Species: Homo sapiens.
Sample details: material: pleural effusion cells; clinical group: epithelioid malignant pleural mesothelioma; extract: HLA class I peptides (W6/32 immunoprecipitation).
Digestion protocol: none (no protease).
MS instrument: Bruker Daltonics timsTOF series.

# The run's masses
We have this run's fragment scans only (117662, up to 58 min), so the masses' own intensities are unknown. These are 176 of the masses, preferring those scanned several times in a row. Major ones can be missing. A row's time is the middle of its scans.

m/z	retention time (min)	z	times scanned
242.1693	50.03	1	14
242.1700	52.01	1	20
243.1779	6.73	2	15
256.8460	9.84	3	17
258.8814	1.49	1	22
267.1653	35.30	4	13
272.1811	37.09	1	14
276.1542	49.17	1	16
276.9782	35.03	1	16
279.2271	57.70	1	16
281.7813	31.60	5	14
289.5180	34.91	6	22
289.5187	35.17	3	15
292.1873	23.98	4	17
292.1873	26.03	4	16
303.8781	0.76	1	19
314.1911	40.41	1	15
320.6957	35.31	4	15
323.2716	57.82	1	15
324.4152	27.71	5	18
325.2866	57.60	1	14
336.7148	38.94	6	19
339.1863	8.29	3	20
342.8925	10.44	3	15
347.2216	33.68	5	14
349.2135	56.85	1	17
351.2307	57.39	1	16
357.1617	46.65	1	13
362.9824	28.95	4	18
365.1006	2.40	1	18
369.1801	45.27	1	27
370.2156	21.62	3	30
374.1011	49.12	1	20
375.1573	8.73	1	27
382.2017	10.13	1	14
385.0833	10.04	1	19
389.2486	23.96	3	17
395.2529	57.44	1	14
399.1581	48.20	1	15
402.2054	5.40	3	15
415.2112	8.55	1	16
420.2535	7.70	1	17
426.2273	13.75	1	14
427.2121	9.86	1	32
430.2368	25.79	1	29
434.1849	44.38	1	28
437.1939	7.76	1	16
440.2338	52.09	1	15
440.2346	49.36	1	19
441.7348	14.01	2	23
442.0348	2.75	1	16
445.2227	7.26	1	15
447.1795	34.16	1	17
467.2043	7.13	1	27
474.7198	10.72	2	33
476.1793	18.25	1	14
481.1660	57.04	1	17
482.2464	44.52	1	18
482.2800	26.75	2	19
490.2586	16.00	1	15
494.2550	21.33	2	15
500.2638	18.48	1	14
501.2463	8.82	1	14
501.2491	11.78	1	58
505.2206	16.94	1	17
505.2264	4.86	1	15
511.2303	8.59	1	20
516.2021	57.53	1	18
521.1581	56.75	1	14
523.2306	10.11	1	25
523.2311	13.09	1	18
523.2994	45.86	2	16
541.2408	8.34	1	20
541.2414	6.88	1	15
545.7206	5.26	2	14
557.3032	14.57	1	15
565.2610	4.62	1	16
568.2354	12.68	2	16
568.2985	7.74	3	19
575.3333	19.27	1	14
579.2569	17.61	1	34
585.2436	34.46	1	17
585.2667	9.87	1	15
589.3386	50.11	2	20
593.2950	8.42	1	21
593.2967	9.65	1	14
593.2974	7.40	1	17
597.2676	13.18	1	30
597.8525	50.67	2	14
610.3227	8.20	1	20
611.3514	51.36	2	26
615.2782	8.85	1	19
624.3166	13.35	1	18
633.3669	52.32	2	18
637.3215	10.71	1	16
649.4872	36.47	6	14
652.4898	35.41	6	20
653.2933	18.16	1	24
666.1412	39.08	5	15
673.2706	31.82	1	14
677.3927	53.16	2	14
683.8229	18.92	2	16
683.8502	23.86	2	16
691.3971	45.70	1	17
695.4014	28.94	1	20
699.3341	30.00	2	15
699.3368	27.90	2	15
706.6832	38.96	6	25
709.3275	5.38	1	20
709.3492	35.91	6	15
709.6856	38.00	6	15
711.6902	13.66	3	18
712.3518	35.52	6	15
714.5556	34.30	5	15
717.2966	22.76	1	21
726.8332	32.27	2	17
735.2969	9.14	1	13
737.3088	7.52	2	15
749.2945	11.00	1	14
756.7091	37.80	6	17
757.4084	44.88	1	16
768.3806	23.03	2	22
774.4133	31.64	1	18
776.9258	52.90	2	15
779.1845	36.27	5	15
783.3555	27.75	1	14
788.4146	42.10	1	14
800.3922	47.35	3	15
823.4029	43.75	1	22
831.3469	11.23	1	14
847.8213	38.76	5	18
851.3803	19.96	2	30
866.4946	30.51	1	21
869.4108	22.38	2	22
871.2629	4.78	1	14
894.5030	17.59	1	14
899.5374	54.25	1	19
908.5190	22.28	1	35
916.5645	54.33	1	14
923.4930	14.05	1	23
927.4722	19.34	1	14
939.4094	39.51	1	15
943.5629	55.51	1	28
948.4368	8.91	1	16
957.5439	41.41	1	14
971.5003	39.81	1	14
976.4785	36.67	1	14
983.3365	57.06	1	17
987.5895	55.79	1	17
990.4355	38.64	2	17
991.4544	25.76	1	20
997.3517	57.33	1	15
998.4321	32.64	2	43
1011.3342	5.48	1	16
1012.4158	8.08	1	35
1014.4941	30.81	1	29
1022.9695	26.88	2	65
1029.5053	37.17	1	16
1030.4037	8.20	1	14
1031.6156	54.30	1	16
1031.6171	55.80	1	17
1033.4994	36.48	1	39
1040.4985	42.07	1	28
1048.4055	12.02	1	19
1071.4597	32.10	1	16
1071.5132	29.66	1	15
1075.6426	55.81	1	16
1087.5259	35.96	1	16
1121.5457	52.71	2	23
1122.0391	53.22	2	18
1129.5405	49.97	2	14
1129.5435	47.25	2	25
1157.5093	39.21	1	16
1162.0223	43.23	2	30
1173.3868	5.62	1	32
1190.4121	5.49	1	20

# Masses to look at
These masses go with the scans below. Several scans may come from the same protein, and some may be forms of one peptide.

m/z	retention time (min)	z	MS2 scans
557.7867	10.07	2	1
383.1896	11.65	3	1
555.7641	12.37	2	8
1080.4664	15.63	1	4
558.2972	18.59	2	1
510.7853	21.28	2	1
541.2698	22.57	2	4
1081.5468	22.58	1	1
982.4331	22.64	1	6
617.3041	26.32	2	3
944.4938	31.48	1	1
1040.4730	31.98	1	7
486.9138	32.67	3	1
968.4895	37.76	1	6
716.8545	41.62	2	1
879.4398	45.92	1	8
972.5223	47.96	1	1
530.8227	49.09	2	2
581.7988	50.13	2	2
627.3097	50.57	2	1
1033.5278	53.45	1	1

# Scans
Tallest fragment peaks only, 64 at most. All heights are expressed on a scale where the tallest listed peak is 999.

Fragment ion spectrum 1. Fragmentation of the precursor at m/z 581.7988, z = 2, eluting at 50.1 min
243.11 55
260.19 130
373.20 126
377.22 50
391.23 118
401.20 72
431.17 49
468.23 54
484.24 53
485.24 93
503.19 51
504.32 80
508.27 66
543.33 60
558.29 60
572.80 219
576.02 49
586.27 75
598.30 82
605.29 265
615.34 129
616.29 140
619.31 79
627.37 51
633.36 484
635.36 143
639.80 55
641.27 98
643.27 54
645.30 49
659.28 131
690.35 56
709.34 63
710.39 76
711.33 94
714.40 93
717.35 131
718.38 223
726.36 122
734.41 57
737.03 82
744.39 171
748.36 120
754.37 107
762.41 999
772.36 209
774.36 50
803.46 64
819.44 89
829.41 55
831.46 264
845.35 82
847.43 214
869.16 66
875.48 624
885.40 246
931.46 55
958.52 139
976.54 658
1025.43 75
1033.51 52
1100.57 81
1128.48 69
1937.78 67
Proposed peptide: GETLEELMKL (prob. 99%)
Explained peaks:
y6: 762.41
y8: 976.54
y7: 875.48
y5: 633.36
b8-H2O: 885.40
precursor-H2O++: 572.80
b7: 772.36
y6-H2O: 744.39
y8-H2O: 958.52
b6: 659.28
y2: 260.19
y5-H2O: 615.34
y6-NH3++: 373.20
y3: 391.23
b7-H2O: 754.37
b6-H2O: 641.27
y4: 504.32
b4: 401.20

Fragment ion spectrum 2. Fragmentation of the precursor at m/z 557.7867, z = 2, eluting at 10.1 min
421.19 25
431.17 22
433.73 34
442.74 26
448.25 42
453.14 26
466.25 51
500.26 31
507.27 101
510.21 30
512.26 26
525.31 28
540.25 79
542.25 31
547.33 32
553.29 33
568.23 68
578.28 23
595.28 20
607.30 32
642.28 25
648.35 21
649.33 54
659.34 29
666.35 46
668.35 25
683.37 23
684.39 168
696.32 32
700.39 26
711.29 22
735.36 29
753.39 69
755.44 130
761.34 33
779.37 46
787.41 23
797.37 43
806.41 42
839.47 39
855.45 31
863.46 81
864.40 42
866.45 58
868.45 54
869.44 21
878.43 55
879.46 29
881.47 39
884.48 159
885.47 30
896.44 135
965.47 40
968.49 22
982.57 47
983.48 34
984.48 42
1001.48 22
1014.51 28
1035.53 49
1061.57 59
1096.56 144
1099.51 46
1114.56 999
Proposed peptide: TEEAHKTVSL (prob. 99%)
Explained peaks:
precursor: 1114.56
y6: 684.39
y8: 884.48
b8: 896.44
y7: 755.44
y9++: 507.27
b5: 568.23
y8-H2O: 866.45
b8-H2O: 878.43
a8: 868.45
b7-H2O: 779.37
b7: 797.37
b9 isotope: 984.48
b9-H2O: 965.47
b9: 983.48
y8-H2O++: 433.73
y5: 547.33
b6: 696.32
y8 isotope: 885.47
y8++: 442.74
b4: 431.17
a8 isotope: 869.44

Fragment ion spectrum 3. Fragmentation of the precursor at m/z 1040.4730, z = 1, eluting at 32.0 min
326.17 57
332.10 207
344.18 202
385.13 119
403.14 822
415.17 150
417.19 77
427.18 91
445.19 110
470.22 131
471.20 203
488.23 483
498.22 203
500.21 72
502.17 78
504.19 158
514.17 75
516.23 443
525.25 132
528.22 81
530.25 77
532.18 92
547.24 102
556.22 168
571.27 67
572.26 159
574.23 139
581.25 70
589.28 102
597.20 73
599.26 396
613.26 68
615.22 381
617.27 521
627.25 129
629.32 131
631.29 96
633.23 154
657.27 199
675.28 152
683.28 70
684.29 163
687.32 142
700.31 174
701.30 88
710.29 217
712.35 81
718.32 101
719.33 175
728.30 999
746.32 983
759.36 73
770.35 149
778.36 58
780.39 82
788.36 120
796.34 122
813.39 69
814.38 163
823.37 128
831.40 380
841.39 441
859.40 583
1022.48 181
Proposed peptide: ATDDITELY (prob. 99%)
Explained peaks:
b7-H2O: 728.30
b7: 746.32
b4: 403.14
b8: 859.40
b6: 617.27
a5: 488.23
b5: 516.23
b8-H2O: 841.39
b6-H2O: 599.26
a8: 831.40
internal TDD: 332.10
b5-H2O: 498.22
internal ITE: 344.18
y4: 525.25
b4-H2O: 385.13
internal TDDI: 445.19
a6: 589.28
a7: 718.32
internal ITE-H2O: 326.17

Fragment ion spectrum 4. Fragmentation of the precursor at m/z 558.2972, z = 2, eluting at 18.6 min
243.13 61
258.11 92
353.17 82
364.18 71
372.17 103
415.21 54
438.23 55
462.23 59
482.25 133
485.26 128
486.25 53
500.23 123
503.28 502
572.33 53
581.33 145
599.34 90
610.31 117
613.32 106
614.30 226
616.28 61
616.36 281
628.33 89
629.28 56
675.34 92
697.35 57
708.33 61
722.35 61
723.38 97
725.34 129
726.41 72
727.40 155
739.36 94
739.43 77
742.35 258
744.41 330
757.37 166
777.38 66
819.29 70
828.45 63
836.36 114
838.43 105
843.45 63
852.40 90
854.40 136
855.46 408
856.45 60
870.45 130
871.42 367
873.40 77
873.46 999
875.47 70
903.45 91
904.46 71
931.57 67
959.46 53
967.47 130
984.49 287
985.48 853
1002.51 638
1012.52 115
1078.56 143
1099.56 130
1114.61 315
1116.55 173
Proposed peptide: IEEQLKENL (prob. 99%)
Explained peaks:
y7: 873.46
y8-NH3: 985.48
y8: 1002.51
y4: 503.28
y7-H2O: 855.46
y6: 744.41
b8: 984.49
y5: 616.36
y6-NH3: 727.40
b8-NH3: 967.47
b7: 870.45
y4-H2O: 485.26
b4: 500.23
b5: 613.32
b3: 372.17
y5-NH3: 599.34
y6-H2O: 726.41
b2: 243.13
y7-NH3: 856.45
y4-NH3: 486.25

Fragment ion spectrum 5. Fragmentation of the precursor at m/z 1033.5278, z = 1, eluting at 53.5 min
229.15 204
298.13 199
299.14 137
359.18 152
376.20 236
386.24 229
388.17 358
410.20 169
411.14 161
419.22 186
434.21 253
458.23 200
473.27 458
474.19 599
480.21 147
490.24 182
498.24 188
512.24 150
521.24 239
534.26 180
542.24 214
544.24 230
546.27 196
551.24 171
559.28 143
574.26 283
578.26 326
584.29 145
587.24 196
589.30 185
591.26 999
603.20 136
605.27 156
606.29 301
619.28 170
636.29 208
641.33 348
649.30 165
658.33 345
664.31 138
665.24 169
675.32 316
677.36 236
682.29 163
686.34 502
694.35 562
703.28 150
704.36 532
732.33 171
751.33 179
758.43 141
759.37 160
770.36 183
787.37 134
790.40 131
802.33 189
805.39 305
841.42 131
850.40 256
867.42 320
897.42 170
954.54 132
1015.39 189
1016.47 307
Proposed peptide: FEVGQPFPL (prob. 90%)
Explained peaks:
y4: 473.27
y6-NH3: 641.33
b6: 658.33
b7: 805.39
b3: 376.20
b5-NH3: 544.24
y2: 229.15
y5-NH3: 584.29
b7-H2O: 787.37

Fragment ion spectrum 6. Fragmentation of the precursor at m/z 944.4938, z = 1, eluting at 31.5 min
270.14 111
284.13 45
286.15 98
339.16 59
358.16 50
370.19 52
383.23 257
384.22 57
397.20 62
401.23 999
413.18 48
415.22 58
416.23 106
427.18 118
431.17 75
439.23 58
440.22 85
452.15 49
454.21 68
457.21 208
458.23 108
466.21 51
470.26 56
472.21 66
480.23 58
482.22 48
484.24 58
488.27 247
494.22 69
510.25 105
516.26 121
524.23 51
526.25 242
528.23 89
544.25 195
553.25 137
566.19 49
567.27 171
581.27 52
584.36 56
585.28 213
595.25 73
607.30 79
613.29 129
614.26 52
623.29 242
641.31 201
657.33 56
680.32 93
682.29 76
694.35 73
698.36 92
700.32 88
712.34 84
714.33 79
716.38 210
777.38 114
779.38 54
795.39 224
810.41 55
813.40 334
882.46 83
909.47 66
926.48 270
Proposed peptide: VELDSPATL (prob. 99%)
Explained peaks:
y4: 401.23
b8: 813.40
precursor-H2O: 926.48
y4-H2O: 383.23
y5: 488.27
b5-H2O: 526.25
b6-H2O: 623.29
b8-H2O: 795.39
y6-H2O: 585.28
y7: 716.38
b6: 641.31
b5: 544.25
a5: 516.26
internal PAT: 270.14
y7-H2O: 698.36
b7: 712.34
y5-H2O: 470.26
internal ELD: 358.16

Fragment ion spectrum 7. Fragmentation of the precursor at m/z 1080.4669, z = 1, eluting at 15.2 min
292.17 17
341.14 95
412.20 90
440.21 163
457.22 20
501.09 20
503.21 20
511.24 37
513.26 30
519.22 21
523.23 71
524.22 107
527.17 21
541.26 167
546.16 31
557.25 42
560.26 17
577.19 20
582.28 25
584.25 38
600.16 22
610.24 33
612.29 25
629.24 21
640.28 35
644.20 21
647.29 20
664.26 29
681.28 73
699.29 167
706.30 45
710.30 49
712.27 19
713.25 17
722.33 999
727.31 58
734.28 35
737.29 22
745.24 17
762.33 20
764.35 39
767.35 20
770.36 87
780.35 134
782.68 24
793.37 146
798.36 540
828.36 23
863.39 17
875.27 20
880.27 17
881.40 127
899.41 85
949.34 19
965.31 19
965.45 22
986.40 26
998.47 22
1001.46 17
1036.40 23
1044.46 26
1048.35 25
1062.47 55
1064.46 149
Proposed peptide: ASEAPQDVTY (prob. 99%)
Explained peaks:
y6: 722.33
b8: 798.36
internal PQDVT: 541.26
b7: 699.29
internal PQDV: 440.21
y7: 793.37
b8-H2O: 780.35
b9-H2O: 881.40
internal PQD: 341.14
a8: 770.36
b9: 899.41
b7-H2O: 681.28
precursor-H2O: 1062.47

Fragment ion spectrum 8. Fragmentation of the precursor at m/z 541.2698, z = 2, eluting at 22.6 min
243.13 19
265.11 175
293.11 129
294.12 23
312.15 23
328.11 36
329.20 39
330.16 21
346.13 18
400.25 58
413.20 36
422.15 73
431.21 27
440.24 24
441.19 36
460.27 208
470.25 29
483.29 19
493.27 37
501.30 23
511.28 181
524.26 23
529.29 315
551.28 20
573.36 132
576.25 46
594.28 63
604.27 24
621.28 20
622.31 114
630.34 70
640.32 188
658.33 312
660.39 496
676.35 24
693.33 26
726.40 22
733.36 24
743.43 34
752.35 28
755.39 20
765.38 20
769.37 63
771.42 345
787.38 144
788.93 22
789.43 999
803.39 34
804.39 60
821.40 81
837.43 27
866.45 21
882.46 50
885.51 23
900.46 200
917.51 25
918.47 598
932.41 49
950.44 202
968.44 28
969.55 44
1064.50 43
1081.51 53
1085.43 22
Proposed peptide: YEESLKAEL (prob. 99%)
Explained peaks:
y7: 789.43
y8: 918.47
y6: 660.39
y7-H2O: 771.42
y4: 460.27
b8: 950.44
y8-H2O: 900.46
a2: 265.11
y5: 573.36
b2: 293.11
b7: 821.40
b3: 422.15
internal SLKA: 400.25
b8-H2O: 932.41
internal EES-H2O: 328.11
b7-H2O: 803.39
b5-H2O: 604.27
internal ESL-H2O: 312.15
internal ESL: 330.16
y2-H2O: 243.13
internal EES: 346.13

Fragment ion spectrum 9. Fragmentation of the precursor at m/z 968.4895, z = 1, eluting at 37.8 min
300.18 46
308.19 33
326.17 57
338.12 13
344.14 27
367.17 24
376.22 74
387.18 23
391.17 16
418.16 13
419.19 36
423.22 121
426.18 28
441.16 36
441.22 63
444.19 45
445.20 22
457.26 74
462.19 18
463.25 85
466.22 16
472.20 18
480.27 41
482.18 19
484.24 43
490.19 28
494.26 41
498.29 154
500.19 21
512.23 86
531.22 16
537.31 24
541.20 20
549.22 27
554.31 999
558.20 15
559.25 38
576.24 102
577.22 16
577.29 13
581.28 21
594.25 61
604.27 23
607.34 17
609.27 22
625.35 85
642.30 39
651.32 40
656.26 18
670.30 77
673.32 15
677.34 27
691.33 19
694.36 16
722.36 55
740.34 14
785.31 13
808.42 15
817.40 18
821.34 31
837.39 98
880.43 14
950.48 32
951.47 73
Proposed peptide: VEDAPPIDL (prob. 99%)
Explained peaks:
y5: 554.31
internal PPID: 423.22
b8: 837.39
b5: 512.23
y6: 625.35
y4: 457.26
precursor-NH3: 951.47
internal PID: 326.17
b7: 722.36
a5: 484.24
internal PPI: 308.19
precursor-H2O: 950.48
b3: 344.14
b6: 609.27
a6: 581.28
y6-H2O: 607.34
a7: 694.36
Apparently also in the isolation window: FSSANSPFL (1+, m/z 969.46): y3 376.22, y4 463.25, y5 577.29, b6 594.25

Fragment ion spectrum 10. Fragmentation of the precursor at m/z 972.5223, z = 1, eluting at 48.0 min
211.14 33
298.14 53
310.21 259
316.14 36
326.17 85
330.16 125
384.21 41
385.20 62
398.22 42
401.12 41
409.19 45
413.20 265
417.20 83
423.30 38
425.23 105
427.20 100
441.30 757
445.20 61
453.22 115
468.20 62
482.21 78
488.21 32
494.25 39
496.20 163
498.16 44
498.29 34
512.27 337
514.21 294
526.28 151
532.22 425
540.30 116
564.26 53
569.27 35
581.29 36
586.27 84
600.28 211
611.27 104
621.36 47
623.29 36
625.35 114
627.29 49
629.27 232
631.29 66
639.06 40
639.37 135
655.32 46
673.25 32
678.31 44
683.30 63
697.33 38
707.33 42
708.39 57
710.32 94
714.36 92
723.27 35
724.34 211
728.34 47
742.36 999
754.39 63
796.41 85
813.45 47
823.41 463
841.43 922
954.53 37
Proposed peptide: SELSDPLVL (prob. 99%)
Explained peaks:
b7: 742.36
b8: 841.43
y4: 441.30
b8-H2O: 823.41
b5: 532.22
b5-H2O: 514.21
internal LSDP: 413.20
internal PLV: 310.21
b6: 629.27
b7-H2O: 724.34
b3: 330.16
y6-H2O: 625.35
internal DPLV: 425.23
b6-H2O: 611.27
a7: 714.36
internal DPL: 326.17
b4: 417.20
precursor-H2O: 954.53
internal LSD: 316.14
internal PL: 211.14

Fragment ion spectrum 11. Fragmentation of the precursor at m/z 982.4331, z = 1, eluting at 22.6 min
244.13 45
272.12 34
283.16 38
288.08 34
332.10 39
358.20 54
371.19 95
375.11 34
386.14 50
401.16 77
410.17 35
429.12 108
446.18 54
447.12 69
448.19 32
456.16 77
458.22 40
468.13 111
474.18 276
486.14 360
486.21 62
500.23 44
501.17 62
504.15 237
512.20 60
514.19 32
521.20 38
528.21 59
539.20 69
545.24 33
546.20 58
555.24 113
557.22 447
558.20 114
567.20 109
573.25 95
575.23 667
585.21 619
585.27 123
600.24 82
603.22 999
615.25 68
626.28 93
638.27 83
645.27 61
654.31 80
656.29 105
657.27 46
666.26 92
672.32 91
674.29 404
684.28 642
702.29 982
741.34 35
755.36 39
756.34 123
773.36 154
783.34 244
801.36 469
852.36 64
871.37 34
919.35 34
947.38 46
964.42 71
Proposed peptide: ESDDGVVVY (prob. 99%)
Explained peaks:
b6: 603.22
b7: 702.29
a6: 575.23
b7-H2O: 684.28
b6-H2O: 585.21
b8: 801.36
a7: 674.29
b5-H2O: 486.14
b8-H2O: 783.34
b5: 504.15
a8: 773.36
b4-H2O: 429.12
internal DGVV: 371.19
precursor-H2O: 964.42
b4: 447.12
b3: 332.10
internal DGV: 272.12
internal SDDG: 375.11
internal DDG: 288.08

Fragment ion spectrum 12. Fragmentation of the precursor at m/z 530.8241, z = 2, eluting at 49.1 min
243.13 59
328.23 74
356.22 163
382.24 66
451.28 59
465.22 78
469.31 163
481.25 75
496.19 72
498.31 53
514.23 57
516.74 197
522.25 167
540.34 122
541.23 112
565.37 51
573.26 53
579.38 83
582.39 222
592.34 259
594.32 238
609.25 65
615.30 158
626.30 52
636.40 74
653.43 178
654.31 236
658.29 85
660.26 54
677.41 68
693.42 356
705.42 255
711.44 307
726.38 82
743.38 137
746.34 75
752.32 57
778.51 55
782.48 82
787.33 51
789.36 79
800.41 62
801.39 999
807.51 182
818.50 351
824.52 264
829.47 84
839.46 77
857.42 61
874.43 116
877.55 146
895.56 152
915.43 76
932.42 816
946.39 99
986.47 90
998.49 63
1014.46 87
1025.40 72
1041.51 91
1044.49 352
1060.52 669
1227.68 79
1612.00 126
Proposed peptide: ELLLKNIAF (prob. 99%)
Explained peaks:
b6-H2O: 693.42
y7: 818.50
b6: 711.44
b7: 824.52
y5: 592.34
y6: 705.42
b7-NH3: 807.51
b4: 469.31
b3: 356.22
b8: 895.56
b8-H2O: 877.55
b5-H2O: 579.38
a3: 328.23
b2: 243.13
b4-H2O: 451.28

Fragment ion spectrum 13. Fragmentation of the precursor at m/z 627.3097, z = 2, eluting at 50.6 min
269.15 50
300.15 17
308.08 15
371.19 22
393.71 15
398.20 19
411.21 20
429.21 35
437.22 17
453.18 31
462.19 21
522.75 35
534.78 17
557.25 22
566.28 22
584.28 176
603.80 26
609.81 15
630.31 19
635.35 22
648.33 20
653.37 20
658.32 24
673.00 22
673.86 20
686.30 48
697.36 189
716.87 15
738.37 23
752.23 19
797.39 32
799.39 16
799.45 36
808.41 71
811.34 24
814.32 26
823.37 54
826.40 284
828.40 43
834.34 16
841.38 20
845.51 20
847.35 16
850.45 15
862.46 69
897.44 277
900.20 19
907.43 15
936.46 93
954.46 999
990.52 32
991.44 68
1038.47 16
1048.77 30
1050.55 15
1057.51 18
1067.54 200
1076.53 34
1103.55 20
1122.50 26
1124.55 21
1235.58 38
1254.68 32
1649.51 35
Proposed peptide: GEIGAEIWEHL (prob. 99%)
Explained peaks:
y8: 954.46
y6: 826.40
y7: 897.44
y9: 1067.54
y5: 697.36
y4: 584.28
y8-H2O: 936.46
y6-H2O: 808.41
y2: 269.15
internal EIW: 429.21
b10: 1122.50
y4-H2O: 566.28
b6: 557.25
internal EIGA: 371.19
y3: 398.20
b3: 300.15

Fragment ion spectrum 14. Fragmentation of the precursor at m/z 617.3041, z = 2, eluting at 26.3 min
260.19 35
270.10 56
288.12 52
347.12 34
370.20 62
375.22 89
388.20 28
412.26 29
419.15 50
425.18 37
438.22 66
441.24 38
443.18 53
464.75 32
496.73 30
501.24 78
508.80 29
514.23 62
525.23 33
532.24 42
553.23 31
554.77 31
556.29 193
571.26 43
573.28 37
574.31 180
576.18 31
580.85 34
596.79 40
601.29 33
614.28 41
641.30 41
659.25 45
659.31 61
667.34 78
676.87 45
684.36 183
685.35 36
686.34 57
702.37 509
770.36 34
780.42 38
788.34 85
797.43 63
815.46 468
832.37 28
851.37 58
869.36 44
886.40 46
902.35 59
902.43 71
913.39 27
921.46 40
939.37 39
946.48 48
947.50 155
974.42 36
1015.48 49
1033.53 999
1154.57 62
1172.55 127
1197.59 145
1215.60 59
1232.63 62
Proposed peptide: AESMLQQADKL (prob. 99%)
Explained peaks:
y9: 1033.53
y6: 702.37
y7: 815.46
y5-H2O: 556.29
y6-H2O: 684.36
y5: 574.31
y3: 375.22
b7: 788.34
internal MLQQ: 501.24
y7-H2O: 797.43
b5-H2O: 514.23
b3-H2O: 270.10
internal QQAD: 443.18
b3: 288.12
b4: 419.15
y9-H2O: 1015.48
y8: 946.48
b5: 532.24
internal LQQA: 441.24
y10-NH3++: 573.28
y6-NH3: 685.35
b9: 974.42
y2: 260.19
b7-H2O: 770.36
y8-H2O++: 464.75

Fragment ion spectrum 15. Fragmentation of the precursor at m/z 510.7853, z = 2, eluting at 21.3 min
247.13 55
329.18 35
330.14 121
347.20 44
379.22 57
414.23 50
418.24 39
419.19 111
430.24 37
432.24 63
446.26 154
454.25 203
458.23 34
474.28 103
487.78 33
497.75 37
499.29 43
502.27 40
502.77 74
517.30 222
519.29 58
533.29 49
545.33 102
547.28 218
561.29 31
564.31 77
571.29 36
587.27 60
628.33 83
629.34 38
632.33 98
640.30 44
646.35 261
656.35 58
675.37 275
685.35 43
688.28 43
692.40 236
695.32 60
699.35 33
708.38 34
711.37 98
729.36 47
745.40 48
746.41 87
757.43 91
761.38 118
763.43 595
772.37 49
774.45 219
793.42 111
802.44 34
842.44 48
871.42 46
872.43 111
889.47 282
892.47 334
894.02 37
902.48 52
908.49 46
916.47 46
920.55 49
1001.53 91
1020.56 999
Proposed peptide: KEAFAKVDL (prob. 99%)
Explained peaks:
precursor: 1020.56
y7: 763.43
y8: 892.47
b8: 889.47
b6: 675.37
y6: 692.40
b7: 774.45
b5: 547.28
internal EAFA: 419.19
b8-NH3: 872.43
y4: 474.28
y5: 545.33
b7-NH3: 757.43
y7-NH3: 746.41
a5: 519.29
b7-NH3++: 379.22
y2: 247.13
internal AKVD: 414.23
y7-H2O: 745.40
internal FAK: 347.20
precursor-NH3++: 502.27
internal AFAK: 418.24
b3: 329.18
b4-H2O: 458.23

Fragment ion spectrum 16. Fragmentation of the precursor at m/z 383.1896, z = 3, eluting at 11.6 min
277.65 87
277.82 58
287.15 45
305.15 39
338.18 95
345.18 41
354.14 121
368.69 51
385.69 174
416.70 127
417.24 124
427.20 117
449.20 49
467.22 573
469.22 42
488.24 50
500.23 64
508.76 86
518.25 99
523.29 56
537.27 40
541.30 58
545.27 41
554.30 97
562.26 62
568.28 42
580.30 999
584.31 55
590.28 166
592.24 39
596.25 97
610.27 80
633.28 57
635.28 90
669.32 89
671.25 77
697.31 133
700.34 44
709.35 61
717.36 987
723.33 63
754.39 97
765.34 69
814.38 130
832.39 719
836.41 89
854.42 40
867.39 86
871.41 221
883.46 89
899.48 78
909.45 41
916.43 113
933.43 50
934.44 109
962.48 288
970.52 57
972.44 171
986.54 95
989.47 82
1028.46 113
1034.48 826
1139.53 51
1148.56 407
Proposed peptide: LTTDHIERY (prob. 90%)
Explained peaks:
y4: 580.30
y5: 717.36
y8: 1034.48
y6: 832.39
y3: 467.22
y6-H2O: 814.38
y6++: 416.70
internal TDH: 354.14
y7-NH3: 916.43
y2: 338.18
y7: 933.43
y3-H2O: 449.20
y5-NH3: 700.34
b5: 568.28

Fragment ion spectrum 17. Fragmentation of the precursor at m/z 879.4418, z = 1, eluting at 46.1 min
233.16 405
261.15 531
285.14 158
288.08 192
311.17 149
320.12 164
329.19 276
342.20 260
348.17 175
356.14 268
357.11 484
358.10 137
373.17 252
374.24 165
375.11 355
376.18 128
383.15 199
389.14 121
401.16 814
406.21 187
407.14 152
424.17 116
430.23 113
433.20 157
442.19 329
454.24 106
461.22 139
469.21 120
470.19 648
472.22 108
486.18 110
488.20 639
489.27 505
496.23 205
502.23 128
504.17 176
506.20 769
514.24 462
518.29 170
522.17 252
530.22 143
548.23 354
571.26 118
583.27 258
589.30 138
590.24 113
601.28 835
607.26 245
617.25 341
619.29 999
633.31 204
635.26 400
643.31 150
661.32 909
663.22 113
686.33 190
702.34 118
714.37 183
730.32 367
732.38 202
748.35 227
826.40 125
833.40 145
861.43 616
Proposed peptide: FLIDGDSL (prob. 99%)
Explained peaks:
y6: 619.29
b6: 661.32
y6-H2O: 601.28
internal IDGD: 401.16
y5: 506.20
y5-H2O: 488.20
precursor-H2O: 861.43
b2: 261.15
b4: 489.27
a2: 233.16
b7-H2O: 730.32
internal DGDS: 375.11
internal LID: 342.20
y4-H2O: 373.17
b7: 748.35
a6: 633.31
y7: 732.38
internal DGD: 288.08
y7-H2O: 714.37
b3: 374.24
b6-H2O: 643.31

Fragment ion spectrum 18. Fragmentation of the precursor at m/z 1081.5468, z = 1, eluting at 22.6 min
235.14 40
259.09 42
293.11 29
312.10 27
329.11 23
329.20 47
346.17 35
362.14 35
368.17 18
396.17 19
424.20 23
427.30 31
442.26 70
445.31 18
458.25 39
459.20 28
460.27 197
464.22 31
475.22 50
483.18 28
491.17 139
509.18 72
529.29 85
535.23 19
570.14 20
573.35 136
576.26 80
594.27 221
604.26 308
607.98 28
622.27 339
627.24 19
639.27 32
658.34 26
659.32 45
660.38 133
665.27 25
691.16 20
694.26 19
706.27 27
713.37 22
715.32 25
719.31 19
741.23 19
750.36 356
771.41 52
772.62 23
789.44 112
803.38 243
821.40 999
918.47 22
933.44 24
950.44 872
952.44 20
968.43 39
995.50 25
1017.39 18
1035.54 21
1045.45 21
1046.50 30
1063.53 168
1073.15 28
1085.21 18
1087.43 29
Same neutral mass as scan 8, at another charge and at about the same time. The peaks in common include scan 8's b2, b7, b8, y4, y5, y6, y7 and y8.
Proposed peptide: YEESLKAEL (prob. 90%)
Explained peaks:
b7: 821.40
b8: 950.44
b6: 750.36
b5: 622.27
b5-H2O: 604.26
b7-H2O: 803.38
a5: 594.27
y4: 460.27
precursor-H2O: 1063.53
b4-H2O: 491.17
y5: 573.35
y6: 660.38
y7: 789.44
b4: 509.18
y4-H2O: 442.26
y7-H2O: 771.41
internal EE: 259.09
b2: 293.11
y8: 918.47

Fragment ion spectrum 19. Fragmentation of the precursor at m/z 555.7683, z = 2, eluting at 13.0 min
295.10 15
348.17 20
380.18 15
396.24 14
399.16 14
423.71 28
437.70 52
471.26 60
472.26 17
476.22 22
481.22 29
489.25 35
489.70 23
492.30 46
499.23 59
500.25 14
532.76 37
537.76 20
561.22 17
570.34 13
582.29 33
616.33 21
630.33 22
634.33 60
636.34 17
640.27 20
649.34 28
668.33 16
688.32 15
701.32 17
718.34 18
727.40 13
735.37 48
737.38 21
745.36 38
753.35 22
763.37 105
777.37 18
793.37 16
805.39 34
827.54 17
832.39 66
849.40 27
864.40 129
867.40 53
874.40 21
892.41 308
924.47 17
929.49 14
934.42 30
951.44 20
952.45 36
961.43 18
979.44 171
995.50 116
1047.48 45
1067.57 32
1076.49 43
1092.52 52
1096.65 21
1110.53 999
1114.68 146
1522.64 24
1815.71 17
Proposed peptide: DARKYEESL (prob. 99%)
Explained peaks:
precursor: 1110.53
b7: 892.41
b8: 979.44
a7: 864.40
y8: 995.50
b6: 763.37
b5: 634.33
b4: 471.26
b7-H2O++: 437.70
a6: 735.37
b6-H2O: 745.36
y8-H2O++: 489.25
b8-H2O++: 481.22
b7-H2O: 874.40
y3: 348.17
y5: 640.27
a8: 951.44
b8-H2O: 961.43
b4 isotope: 472.26
y7: 924.47

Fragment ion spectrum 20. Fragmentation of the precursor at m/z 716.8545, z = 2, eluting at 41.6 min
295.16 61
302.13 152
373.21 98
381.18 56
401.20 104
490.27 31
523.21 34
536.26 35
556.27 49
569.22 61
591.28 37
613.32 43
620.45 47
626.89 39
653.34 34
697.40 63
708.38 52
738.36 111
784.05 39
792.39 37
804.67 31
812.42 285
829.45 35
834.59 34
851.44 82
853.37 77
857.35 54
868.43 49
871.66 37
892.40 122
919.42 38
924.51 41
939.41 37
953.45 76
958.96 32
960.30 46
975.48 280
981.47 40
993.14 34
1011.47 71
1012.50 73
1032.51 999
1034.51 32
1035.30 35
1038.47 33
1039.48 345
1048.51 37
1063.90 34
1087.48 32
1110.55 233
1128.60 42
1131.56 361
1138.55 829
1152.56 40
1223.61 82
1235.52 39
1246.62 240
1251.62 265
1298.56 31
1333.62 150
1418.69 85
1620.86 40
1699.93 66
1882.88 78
Proposed peptide: VSDVGYDRFVLY (prob. 99%)
Explained peaks:
y8: 1032.51
b10: 1138.55
y9: 1131.56
b9: 1039.48
y6: 812.42
y7: 975.48
b11: 1251.62
y10: 1246.62
a10: 1110.55
b3: 302.13
y11: 1333.62
b8: 892.40
b4: 401.20
a4: 373.21
a11: 1223.61
a9: 1011.47
y5: 697.40
y2: 295.16

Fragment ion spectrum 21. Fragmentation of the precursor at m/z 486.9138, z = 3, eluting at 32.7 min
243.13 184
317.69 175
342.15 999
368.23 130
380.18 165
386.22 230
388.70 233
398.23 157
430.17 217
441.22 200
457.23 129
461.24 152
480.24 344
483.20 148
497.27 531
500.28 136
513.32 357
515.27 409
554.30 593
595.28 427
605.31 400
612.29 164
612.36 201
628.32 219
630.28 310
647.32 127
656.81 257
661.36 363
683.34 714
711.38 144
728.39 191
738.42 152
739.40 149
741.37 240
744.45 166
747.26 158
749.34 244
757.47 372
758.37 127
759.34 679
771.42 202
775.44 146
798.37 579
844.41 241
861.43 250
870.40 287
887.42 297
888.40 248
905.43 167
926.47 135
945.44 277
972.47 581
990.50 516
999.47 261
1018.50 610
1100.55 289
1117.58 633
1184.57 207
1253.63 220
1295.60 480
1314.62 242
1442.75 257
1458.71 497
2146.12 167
Proposed peptide: KQKEFDELVHW (prob. 99%)
Explained peaks:
y2: 342.15
y5: 683.34
b9: 1117.58
b8: 1018.50
y4: 554.30
y6: 798.37
b4-NH3: 497.27
precursor: 1458.71
b5: 661.36
b7-H2O: 887.42
b9-NH3: 1100.55
y7: 945.44
y10-H2O++: 656.81
b7-NH3: 888.40
b6++: 388.70
y9-H2O: 1184.57
y3: 441.22
b7: 905.43
b6-NH3++: 380.18
b3-NH3: 368.23
internal DELV: 457.23
b6-H2O: 758.37

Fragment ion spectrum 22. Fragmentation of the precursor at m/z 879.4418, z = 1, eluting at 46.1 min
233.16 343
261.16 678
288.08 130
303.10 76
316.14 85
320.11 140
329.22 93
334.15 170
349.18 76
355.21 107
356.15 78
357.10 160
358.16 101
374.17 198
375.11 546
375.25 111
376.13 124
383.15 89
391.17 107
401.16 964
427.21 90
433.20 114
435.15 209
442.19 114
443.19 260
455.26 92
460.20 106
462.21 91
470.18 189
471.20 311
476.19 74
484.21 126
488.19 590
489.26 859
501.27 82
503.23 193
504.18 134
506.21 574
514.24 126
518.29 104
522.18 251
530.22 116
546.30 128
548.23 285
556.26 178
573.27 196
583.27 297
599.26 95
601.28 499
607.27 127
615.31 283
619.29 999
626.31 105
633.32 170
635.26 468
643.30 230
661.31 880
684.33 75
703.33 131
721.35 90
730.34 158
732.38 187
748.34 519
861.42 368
The same precursor as scan 17 and at about the same time. The peaks in common include scan 17's b2, b4, b6, b7, y5, y6 and y7.
Proposed peptide: FLIDGDSL (prob. 99%)
Explained peaks:
y6: 619.29
internal IDGD: 401.16
b6: 661.31
b4: 489.26
b2: 261.16
y5-H2O: 488.19
y5: 506.21
internal DGDS: 375.11
b7: 748.34
y6-H2O: 601.28
precursor-H2O: 861.42
a2: 233.16
b6-H2O: 643.30
y7: 732.38
y3: 334.15
a6: 633.32
b7-H2O: 730.34
internal DGD: 288.08
b5: 546.30
y4: 391.17
a5: 518.29
y3-H2O: 316.14

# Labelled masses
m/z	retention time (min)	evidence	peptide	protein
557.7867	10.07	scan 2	TEEAHKTVSL	DDX60
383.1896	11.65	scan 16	LTTDHIERY	DDX60
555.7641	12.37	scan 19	DARKYEESL	DDX60
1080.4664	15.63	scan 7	ASEAPQDVTY	LILRB2 (or a close relative)
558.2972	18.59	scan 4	IEEQLKENL	DDX60
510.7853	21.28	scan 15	KEAFAKVDL	PLS3
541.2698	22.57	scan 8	YEESLKAEL	DDX60
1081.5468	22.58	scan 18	YEESLKAEL	DDX60
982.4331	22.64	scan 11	ESDDGVVVY	DDX60
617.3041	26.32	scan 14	AESMLQQADKL	PLS3
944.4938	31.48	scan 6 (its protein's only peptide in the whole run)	VELDSPATL	ABCC10 (rests on one peptide)
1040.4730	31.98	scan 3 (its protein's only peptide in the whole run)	ATDDITELY	IFRD1 (rests on one peptide)
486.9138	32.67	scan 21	KQKEFDELVHW	DDX60
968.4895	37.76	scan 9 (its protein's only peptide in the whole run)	VEDAPPIDL	POLR2B (rests on one peptide)
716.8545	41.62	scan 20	VSDVGYDRFVLY	LILRB2 (or a close relative)
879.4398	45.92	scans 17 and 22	FLIDGDSL	DDX60
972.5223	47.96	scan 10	SELSDPLVL	LILRB2
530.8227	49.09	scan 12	ELLLKNIAF	DDX60
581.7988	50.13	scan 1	GETLEELMKL	PLS3
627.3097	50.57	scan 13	GEIGAEIWEHL	DDX60
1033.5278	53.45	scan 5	FEVGQPFPL	DDX60

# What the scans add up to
- Scans 1, 14 and 15: 3 peptides of Plastin-3 (PLS3, P13797). These scans cover residues 18-26, 258-267 and 337-347 of its 630 residues.
- Scans 2, 4, 5, 8, 11, 12, 13, 16, 17, 18, 19, 21 and 22: 11 peptides of Probable ATP-dependent RNA helicase DDX60 (DDX60, Q8IY21). These scans cover residues 39-46, 239-248, 378-386, 422-430, 492-502, 608-616, 805-813, 896-906, 1009-1017 and 1068-1080 of its 1712 residues.
- Scans 7, 10 and 20: 3 peptides of Leukocyte immunoglobulin-like receptor subfamily B member 2 (LILRB2, Q8N423). These scans cover residues 107-115, 246-257 and 552-561 of its 597 residues. 2 of the peptides could also come from a close relative.